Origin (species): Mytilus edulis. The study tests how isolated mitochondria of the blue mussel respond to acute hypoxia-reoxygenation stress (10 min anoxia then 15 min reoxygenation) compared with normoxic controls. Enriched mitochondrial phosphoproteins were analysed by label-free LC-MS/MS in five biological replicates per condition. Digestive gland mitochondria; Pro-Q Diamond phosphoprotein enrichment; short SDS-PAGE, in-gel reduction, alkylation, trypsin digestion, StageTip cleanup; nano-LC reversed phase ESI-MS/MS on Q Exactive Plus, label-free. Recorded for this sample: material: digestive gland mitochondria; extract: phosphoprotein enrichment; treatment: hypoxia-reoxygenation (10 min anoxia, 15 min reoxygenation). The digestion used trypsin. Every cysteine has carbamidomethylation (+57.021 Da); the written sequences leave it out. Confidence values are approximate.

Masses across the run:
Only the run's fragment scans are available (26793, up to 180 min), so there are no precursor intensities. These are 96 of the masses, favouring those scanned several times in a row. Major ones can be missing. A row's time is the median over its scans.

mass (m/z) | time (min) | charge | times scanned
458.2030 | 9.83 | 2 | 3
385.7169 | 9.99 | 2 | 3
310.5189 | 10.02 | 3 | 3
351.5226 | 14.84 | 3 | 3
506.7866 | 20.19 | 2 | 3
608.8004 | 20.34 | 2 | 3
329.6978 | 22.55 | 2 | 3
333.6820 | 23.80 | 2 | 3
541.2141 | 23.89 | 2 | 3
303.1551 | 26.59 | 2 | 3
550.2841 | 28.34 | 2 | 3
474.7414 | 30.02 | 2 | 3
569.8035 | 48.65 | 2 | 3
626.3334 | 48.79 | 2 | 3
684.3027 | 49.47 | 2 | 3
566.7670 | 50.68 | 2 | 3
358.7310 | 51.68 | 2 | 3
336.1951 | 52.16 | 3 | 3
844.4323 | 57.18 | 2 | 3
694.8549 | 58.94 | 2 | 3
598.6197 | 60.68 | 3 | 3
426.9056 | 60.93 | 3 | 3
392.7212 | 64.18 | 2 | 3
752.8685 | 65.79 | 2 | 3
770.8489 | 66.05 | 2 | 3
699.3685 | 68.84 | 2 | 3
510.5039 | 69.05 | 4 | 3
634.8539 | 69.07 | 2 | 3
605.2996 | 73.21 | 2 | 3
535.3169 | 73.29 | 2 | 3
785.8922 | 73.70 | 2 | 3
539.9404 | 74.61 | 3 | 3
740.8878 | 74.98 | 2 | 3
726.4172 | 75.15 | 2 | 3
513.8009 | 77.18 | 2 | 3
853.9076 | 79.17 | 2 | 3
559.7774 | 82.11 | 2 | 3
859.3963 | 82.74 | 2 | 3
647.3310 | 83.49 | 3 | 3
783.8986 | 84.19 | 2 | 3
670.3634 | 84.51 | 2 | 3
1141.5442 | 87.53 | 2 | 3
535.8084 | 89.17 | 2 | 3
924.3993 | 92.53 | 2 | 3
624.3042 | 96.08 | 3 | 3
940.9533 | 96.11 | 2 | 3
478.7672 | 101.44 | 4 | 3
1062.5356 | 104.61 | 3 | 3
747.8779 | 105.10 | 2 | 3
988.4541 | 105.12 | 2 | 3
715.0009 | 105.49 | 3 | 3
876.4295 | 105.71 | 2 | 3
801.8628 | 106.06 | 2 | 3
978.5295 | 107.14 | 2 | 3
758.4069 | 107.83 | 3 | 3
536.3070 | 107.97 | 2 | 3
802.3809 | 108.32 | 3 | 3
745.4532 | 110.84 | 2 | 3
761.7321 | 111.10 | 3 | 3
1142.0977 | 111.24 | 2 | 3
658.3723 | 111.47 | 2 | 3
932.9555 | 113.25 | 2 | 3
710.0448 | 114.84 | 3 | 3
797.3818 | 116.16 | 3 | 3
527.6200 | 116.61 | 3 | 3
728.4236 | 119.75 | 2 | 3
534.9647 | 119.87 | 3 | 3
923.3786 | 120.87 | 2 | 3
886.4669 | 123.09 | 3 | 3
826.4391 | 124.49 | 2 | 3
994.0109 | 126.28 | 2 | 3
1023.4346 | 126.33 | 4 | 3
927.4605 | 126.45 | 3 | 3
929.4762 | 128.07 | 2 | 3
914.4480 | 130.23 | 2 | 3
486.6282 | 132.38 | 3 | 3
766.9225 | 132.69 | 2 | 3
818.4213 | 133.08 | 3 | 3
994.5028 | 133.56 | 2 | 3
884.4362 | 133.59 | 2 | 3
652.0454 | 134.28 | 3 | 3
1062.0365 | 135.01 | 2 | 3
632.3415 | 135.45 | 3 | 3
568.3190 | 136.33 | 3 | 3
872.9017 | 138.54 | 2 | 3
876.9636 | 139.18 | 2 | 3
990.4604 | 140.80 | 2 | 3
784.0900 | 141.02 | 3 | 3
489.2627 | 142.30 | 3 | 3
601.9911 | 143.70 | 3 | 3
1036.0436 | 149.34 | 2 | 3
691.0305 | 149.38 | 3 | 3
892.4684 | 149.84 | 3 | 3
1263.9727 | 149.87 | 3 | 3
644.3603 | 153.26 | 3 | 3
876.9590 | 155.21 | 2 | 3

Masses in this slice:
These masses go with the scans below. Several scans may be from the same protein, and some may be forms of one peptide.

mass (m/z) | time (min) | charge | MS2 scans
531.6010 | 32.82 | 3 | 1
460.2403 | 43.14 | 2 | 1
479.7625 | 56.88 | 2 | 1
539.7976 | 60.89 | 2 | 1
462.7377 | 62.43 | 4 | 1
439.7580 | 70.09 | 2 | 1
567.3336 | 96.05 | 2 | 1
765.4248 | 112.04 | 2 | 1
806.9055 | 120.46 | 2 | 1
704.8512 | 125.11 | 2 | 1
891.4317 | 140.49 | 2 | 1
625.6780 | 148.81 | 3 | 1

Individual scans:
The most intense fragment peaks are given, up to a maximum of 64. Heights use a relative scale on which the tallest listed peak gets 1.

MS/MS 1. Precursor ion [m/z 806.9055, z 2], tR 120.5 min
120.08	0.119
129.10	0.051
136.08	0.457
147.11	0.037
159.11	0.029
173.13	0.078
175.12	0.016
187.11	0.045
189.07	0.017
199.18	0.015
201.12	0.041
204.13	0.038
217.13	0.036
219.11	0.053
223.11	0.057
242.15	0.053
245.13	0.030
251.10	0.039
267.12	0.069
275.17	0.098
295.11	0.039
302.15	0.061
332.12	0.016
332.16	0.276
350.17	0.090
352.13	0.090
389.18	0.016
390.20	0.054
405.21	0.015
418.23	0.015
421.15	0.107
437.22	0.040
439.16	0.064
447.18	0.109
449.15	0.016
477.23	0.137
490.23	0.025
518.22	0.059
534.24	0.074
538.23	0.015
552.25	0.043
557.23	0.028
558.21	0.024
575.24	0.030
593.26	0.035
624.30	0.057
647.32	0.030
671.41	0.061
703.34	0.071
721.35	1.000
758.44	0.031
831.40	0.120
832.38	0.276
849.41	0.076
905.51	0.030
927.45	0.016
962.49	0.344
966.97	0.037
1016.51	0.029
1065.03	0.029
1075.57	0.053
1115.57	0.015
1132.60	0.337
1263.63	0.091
Possible sequences:
- VSYMGILQPFSDAGK 0.99
Fragment ions:
- 147.11: y1
- 204.13: y2
- 275.17: y3
- 390.20: y4
- 477.23: y5
- 624.30: y6
- 721.35: y7
- 849.41: y8
- 962.49: y9
- 1075.57: y10
- 1132.60: y11
- 1263.63: y12
- 187.11: b2
- 350.17: b3
- 538.23: b5
- 129.10: y1-H2O
- 703.34: y7-H2O
- 831.40: y8-H2O
- 832.38: y8-NH3
- 1115.57: y11-NH3
- 332.16: b3-H2O
- 159.11: a2
- 189.07: int. MG
- 217.13: int. PF-CO
- 223.11: int. SY-CO
- 242.15: int. LQ
- 245.13: int. PF
- 251.10: int. SY
- 267.12: int. YM-CO
- 295.11: int. YM
- 302.15: int. MGI
- 352.13: int. YMG
- 439.16: int. SYMG
- 447.18: int. PFSD
- 518.22: int. PFSDA
- 575.24: int. PFSDAG
- 120.08: imm F
- 136.08: imm Y

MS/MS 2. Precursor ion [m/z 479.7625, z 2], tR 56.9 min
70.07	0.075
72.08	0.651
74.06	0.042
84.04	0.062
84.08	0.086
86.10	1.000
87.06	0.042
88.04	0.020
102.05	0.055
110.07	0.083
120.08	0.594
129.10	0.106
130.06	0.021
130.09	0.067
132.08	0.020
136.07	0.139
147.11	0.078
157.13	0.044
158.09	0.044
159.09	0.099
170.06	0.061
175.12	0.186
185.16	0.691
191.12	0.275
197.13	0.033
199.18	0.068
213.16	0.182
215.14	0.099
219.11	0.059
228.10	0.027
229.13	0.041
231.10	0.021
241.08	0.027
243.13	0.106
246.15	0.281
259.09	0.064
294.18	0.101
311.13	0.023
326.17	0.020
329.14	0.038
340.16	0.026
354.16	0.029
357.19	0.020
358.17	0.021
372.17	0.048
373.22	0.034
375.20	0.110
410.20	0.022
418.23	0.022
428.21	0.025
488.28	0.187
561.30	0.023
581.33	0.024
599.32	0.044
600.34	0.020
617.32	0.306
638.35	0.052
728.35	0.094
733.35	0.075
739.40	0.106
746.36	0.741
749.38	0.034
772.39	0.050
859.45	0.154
Possible sequences:
- VLEEIEAR 0.99
Fragment ions:
- 175.12: y1
- 246.15: y2
- 375.20: y3
- 488.28: y4
- 617.32: y5
- 746.36: y6
- 859.45: y7
- 213.16: b2
- 158.09: y1-NH3
- 229.13: y2-NH3
- 357.19: y3-H2O
- 358.17: y3-NH3
- 599.32: y5-H2O
- 728.35: y6-H2O
- 185.16: a2
- 215.14: int. LE-CO
- 231.10: int. EE-CO
- 241.08: int. EE-H2O
- 243.13: int. LE
- 259.09: int. EE
- 354.16: int. LEE-H2O
- 372.17: int. LEE
- 72.08: imm V
- 84.04: imm E-H2O
- 86.10: imm L/I
- 102.05: imm E

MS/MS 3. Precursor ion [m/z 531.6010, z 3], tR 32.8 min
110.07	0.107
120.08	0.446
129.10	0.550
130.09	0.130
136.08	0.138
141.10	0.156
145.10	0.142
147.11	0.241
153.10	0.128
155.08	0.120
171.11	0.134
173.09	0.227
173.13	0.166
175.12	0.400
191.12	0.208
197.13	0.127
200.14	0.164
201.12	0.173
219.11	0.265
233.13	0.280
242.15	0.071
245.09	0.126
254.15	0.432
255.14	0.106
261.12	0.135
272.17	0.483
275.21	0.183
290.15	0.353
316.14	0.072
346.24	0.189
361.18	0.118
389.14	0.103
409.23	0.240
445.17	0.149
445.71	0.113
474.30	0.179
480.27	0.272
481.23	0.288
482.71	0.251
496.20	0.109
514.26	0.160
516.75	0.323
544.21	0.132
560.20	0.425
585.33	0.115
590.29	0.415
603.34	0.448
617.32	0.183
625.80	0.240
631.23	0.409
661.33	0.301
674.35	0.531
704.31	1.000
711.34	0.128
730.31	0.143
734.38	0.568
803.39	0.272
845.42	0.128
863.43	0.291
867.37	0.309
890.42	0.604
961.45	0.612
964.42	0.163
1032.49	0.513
Possible sequences:
- ATVAAFAASEGHAHPR 0.99
Fragment ions:
- 175.12: y1
- 272.17: y2
- 409.23: y3
- 480.27: y4
- 617.32: y5
- 674.35: y6
- 803.39: y7
- 890.42: y8
- 445.71: y8++
- 961.45: y9
- 1032.49: y10
- 516.75: y10++
- 590.29: y11++
- 625.80: y12++
- 173.09: b2
- 255.14: y2-NH3
- 155.08: b2-H2O
- 254.15: b3-H2O
- 145.10: a2
- 171.11: int. VA
- 173.13: int. TV-CO
- 191.12: int. AF-CO
- 201.12: int. TV
- 219.11: int. AF
- 242.15: int. VAA
- 290.15: int. AAF
- 361.18: int. AAFA
- 110.07: imm H
- 120.08: imm F
Further peaks fit a co-eluting peptide: APM[Oxidation]AEDVEMEQAKK [z=3] - y1 147.11, y2 275.21, y3 346.24, y4 474.30, y5 603.34, b6 631.23, b7 730.31, y6 734.38, y7 863.43

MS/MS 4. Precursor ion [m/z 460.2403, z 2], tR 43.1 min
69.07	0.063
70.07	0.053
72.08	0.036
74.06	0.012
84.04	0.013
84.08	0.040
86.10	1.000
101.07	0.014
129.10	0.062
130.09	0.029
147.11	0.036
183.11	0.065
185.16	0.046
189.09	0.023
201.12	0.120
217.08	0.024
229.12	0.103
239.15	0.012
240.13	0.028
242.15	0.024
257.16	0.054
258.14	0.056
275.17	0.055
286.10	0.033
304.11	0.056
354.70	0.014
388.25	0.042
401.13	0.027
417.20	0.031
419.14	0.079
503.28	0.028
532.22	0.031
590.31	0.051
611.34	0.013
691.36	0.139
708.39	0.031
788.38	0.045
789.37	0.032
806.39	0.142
Possible sequences:
- IDTSDLQK 0.99
Fragment ions:
- 147.11: y1
- 275.17: y2
- 388.25: y3
- 503.28: y4
- 590.31: y5
- 691.36: y6
- 806.39: y7
- 229.12: b2
- 417.20: b4
- 532.22: b5
- 129.10: y1-H2O
- 130.09: y1-NH3
- 257.16: y2-H2O
- 258.14: y2-NH3
- 788.38: y7-H2O
- 201.12: a2
- 189.09: int. TS
- 217.08: int. DT
- 242.15: int. LQ
- 286.10: int. DTS-H2O
- 304.11: int. DTS
- 419.14: int. DTSD
- 74.06: imm T
- 84.04: imm Q-NH3
- 84.08: imm K-NH3
- 86.10: imm L/I
- 101.07: imm Q

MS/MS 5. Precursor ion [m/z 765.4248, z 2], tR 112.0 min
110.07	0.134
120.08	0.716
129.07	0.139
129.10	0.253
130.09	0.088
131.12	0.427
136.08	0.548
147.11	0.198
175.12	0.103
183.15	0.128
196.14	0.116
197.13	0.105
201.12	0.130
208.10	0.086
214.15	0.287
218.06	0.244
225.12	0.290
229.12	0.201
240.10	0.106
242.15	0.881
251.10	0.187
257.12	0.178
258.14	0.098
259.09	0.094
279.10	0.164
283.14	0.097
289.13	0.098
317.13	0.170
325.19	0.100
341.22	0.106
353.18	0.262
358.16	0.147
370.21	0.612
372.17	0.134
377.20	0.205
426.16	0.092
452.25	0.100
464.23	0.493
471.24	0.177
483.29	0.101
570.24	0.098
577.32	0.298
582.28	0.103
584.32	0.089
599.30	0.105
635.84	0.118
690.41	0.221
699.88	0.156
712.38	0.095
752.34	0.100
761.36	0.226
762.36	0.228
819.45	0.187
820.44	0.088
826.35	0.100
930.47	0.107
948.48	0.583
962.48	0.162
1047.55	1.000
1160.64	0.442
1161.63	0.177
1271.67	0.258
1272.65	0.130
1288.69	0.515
Possible sequences:
- IQQIVEELLSTEK 0.99
Fragment ions:
- 147.11: y1
- 377.20: y3
- 464.23: y4
- 577.32: y5
- 690.41: y6
- 819.45: y7
- 948.48: y8
- 1047.55: y9
- 1160.64: y10
- 1288.69: y11
- 242.15: b2
- 370.21: b3
- 483.29: b4
- 129.10: y1-H2O
- 130.09: y1-NH3
- 258.14: y2-H2O
- 930.47: y8-H2O
- 1271.67: y11-NH3
- 635.84: y11-H2O++
- 699.88: y12-H2O++
- 225.12: b2-NH3
- 353.18: b3-NH3
- 214.15: a2
- 201.12: int. LS
- 229.12: int. VE
- 257.12: int. QQ
- 259.09: int. EE
- 341.22: int. QIV
- 358.16: int. VEE
- 372.17: int. EEL
- 471.24: int. IVEE

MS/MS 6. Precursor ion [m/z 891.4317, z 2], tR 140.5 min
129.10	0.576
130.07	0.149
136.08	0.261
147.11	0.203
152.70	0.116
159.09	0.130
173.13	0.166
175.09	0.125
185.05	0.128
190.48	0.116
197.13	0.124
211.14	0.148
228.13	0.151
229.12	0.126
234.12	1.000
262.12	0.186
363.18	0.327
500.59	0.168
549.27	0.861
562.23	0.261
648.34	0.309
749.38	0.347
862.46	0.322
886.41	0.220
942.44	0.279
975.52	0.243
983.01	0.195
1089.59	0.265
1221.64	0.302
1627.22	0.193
Possible sequences:
- NFDNAMNLITVWSEK 0.99
Fragment ions:
- 147.11: y1
- 363.18: y3
- 549.27: y4
- 648.34: y5
- 749.38: y6
- 862.46: y7
- 1089.59: y9
- 262.12: b2
- 562.23: b5
- 129.10: y1-H2O
- 234.12: a2
- 228.13: int. NL
- 159.09: imm W

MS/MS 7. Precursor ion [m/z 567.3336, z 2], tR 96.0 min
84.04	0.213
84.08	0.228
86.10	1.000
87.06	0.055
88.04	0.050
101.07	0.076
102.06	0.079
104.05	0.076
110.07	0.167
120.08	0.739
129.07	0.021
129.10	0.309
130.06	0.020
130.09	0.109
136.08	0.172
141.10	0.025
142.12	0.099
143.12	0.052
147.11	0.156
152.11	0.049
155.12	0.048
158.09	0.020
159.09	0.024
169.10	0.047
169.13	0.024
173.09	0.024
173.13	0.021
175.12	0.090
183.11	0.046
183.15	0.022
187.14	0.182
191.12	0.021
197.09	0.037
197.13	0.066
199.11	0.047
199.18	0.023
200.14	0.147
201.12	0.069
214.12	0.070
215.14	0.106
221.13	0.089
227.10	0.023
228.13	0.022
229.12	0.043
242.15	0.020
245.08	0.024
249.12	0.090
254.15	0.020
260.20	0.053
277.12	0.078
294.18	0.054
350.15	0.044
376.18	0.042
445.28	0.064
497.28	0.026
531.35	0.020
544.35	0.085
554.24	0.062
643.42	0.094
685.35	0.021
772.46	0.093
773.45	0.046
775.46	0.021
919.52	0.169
Possible sequences:
- LTFEVVNLAK 0.99
Fragment ions:
- 147.11: y1
- 445.28: y4
- 544.35: y5
- 643.42: y6
- 772.46: y7
- 919.52: y8
- 215.14: b2
- 129.10: y1-H2O
- 130.09: y1-NH3
- 200.14: y2-H2O
- 201.12: y2-NH3
- 197.13: b2-H2O
- 187.14: a2
- 214.12: int. VN
- 221.13: int. TF-CO
- 228.13: int. NL
- 229.12: int. EV
- 249.12: int. TF
- 277.12: int. FE
- 376.18: int. FEV
- 84.04: imm E-H2O
- 84.08: imm K-NH3
- 86.10: imm L/I
- 87.06: imm N
- 102.06: imm E
- 120.08: imm F

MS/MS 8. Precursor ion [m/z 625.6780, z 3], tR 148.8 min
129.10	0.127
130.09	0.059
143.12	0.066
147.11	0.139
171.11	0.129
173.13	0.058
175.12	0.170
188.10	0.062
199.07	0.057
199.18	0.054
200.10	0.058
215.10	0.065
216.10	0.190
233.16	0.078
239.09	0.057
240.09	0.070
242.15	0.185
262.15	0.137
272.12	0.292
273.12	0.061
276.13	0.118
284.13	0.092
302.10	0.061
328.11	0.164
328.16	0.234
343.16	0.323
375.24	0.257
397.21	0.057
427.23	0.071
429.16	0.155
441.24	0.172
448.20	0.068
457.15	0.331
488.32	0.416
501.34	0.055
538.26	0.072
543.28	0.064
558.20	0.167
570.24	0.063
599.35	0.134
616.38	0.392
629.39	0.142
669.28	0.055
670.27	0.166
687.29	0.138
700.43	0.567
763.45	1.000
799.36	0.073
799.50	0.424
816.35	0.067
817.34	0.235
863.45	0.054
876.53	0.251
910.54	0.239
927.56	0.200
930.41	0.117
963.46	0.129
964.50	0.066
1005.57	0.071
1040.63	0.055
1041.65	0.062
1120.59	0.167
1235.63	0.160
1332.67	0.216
Possible sequences:
- NTGIDDAFLQVAQQLIK as its M+1 isotope 0.90
Fragment ions:
- 147.11: y1
- 501.34: y4
- 629.39: y5
- 700.43: y6
- 799.50: y7
- 927.56: y8
- 216.10: b2
- 273.12: b3
- 687.29: b7
- 129.10: y1-H2O
- 130.09: y1-NH3
- 910.54: y8-NH3
- 199.07: b2-NH3
- 669.28: b7-H2O
- 670.27: b7-NH3
- 816.35: b8-H2O
- 817.34: b8-NH3
- 930.41: b9-NH3
- 188.10: a2
- 302.10: int. DDA
- 328.16: int. AQQ
- 427.23: int. QVAQ
- 441.24: int. AQQL

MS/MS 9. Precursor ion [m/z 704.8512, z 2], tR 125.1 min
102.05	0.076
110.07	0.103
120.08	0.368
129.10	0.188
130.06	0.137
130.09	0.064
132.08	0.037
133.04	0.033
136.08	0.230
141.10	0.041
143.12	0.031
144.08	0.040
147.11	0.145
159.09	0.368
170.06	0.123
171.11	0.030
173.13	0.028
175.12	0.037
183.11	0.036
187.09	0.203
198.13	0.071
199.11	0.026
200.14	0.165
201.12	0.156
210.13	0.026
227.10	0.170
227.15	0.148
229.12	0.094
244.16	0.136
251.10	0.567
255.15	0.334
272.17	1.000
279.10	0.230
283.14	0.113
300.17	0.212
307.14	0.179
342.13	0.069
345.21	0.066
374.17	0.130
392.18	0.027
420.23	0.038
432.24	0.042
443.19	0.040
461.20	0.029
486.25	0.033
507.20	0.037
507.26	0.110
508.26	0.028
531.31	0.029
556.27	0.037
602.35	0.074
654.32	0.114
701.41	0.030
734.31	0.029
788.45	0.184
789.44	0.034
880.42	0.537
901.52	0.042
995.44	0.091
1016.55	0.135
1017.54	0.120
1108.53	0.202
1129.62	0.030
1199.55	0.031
Possible sequences:
- WILDPEFSICK as its M+1 isotope 0.99
Fragment ions:
- 147.11: y1
- 307.14: y2
- 420.23: y3
- 507.26: y4
- 654.32: y5
- 880.42: y7
- 995.44: y8
- 1108.53: y9
- 300.17: b2
- 129.10: y1-H2O
- 130.09: y1-NH3
- 272.17: a2
- 173.13: int. SI-CO
- 183.11: int. SI-H2O
- 199.11: int. PE-CO
- 201.12: int. SI
- 227.10: int. PE
- 229.12: int. LD
- 342.13: int. DPE
- 374.17: int. PEF
- 461.20: int. PEFS
- 734.31: int. PEFSIC
- 102.05: imm E
- 120.08: imm F
- 133.04: imm C(cam)
- 159.09: imm W

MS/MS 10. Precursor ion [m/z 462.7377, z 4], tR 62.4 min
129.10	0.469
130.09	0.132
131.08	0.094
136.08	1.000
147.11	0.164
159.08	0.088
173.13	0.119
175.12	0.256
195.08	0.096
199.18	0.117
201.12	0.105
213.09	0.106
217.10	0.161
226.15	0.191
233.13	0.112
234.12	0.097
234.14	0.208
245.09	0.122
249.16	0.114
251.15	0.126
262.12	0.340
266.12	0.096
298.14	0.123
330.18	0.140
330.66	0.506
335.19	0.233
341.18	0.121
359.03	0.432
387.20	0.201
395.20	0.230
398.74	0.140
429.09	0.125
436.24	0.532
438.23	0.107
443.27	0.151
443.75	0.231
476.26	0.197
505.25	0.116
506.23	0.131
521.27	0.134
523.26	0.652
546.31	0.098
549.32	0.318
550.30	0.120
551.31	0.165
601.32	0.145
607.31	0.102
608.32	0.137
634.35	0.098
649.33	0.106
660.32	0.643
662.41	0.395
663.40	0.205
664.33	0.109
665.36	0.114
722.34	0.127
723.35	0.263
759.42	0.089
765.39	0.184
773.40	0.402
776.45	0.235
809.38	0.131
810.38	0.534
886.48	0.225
Possible sequences:
- EEYPKDTVILHQYGR 0.99
Fragment ions:
- 175.12: y1
- 395.20: y3
- 523.26: y4
- 660.32: y5
- 330.66: y5++
- 773.40: y6
- 387.20: y6++
- 886.48: y7
- 443.75: y7++
- 601.32: y10++
- 665.36: y11++
- 476.26: y12+++
- 505.25: y4-H2O
- 506.23: y4-NH3
- 341.18: int. PKD
- 136.08: imm Y
Further peaks fit a co-eluting peptide: FNLITTSK [z=2] - y1 147.11, y2 234.14, b2 262.12, y3 335.19, y4 436.24, y5 549.32, y6 662.41, y7 776.45

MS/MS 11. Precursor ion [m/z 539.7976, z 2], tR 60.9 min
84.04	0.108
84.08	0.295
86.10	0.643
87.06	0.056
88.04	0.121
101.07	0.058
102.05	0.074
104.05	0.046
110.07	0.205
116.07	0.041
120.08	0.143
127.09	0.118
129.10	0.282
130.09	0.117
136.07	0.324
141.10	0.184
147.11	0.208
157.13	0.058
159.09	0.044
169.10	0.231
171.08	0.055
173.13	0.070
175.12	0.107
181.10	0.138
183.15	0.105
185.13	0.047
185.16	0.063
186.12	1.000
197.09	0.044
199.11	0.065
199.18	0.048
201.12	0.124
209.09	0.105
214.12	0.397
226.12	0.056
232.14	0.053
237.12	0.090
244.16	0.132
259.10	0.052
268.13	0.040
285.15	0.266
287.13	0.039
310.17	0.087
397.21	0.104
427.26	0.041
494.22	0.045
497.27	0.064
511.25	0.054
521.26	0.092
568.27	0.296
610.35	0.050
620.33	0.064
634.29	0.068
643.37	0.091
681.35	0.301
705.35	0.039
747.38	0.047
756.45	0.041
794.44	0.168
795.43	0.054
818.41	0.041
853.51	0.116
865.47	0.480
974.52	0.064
Possible sequences:
- NVALLGNSYK 0.99
Fragment ions:
- 147.11: y1
- 310.17: y2
- 397.21: y3
- 511.25: y4
- 568.27: y5
- 681.35: y6
- 794.44: y7
- 865.47: y8
- 214.12: b2
- 285.15: b3
- 129.10: y1-H2O
- 130.09: y1-NH3
- 494.22: y4-NH3
- 197.09: b2-NH3
- 268.13: b3-NH3
- 87.06: a1
- 186.12: a2
- 157.13: int. AL-CO
- 185.13: int. AL
- 259.10: int. GNS
- 84.08: imm K-NH3
- 86.10: imm L/I
- 136.07: imm Y

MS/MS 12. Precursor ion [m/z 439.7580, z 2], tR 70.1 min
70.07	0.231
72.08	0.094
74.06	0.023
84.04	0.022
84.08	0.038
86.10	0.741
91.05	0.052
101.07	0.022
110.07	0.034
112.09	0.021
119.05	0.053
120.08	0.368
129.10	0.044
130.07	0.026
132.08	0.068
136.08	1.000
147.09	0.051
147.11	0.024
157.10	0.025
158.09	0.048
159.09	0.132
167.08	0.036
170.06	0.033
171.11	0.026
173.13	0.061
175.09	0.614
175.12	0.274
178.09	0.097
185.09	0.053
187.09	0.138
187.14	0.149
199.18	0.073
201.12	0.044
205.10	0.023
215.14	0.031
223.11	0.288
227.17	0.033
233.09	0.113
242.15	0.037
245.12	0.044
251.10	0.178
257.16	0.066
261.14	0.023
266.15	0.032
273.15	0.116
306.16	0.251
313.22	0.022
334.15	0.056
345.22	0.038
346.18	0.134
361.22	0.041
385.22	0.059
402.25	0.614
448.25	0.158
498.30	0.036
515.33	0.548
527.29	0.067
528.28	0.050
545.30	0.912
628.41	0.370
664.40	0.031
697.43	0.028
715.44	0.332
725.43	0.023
Possible sequences:
- YSLLGAVR 0.99
Fragment ions:
- 175.12: y1
- 345.22: y3
- 402.25: y4
- 515.33: y5
- 628.41: y6
- 715.44: y7
- 251.10: b2
- 158.09: y1-NH3
- 257.16: y2-NH3
- 385.22: y4-NH3
- 498.30: y5-NH3
- 697.43: y7-H2O
- 233.09: b2-H2O
- 346.18: b3-H2O
- 223.11: a2
- 171.11: int. LG
- 173.13: int. SL-CO
- 199.18: int. LL-CO
- 201.12: int. SL
- 227.17: int. LL
- 242.15: int. LGA
- 72.08: imm V
- 86.10: imm L/I
- 112.09: imm R-NH3
- 136.08: imm Y

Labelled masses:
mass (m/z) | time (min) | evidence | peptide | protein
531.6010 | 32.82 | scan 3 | ATVAAFAASEGHAHPR | LIN7 (A0A8S3U9Q6)
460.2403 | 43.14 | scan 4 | IDTSDLQK | Secretory carrier-associated membrane protein (A0A8S3SJW0)
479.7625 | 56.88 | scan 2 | VLEEIEAR | LIN7 (A0A8S3U9Q6)
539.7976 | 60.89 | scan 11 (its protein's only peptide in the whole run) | NVALLGNSYK | SYT1 (A0A8S3UUU2) (rests on one peptide)
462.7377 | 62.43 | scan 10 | EEYPKDTVILHQYGR | Failed axon connections-like protein (A0A8S3RD17)
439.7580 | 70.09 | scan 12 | YSLLGAVR | ND1
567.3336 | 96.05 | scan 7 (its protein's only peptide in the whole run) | LTFEVVNLAK | Inositol 1,4,5-trisphosphate receptor (A0A8S3QXV2) (rests on one peptide)
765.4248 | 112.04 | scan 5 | IQQIVEELLSTEK | FGD4 (A0A8S3QAB0)
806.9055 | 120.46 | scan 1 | VSYMGILQPFSDAGK | ND1
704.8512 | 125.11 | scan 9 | WILDPEFSICK as its M+1 isotope | Failed axon connections-like protein (A0A8S3RD17)
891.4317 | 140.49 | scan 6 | NFDNAMNLITVWSEK | FGD4 (A0A8S3QAB0)
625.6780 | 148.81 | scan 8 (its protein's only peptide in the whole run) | NTGIDDAFLQVAQQLIK as its M+1 isotope | RAB21 (A0A8S3SJQ3) (rests on one peptide)

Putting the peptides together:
- Scans 1 and 12: 2 peptides of NADH-ubiquinone oxidoreductase chain 1 (ND1, Q00860). These scans cover residues 43-57 and 130-137 of its 305 residues.
- Scans 2 and 3: 2 peptides of LIN7 (MEDL_50018, A0A8S3U9Q6). These scans cover residues 71-86 and 171-178 of its 191 residues.
- Scans 5 and 6: 2 peptides of FGD4 (MEDL_8697, A0A8S3QAB0). These scans cover residues 566-578 and 665-679 of its 1121 residues.
- Scans 9 and 10: 2 peptides of Failed axon connections-like protein (MEDL_21561, A0A8S3RD17). These scans cover residues 41-55 and 154-164 of its 285 residues.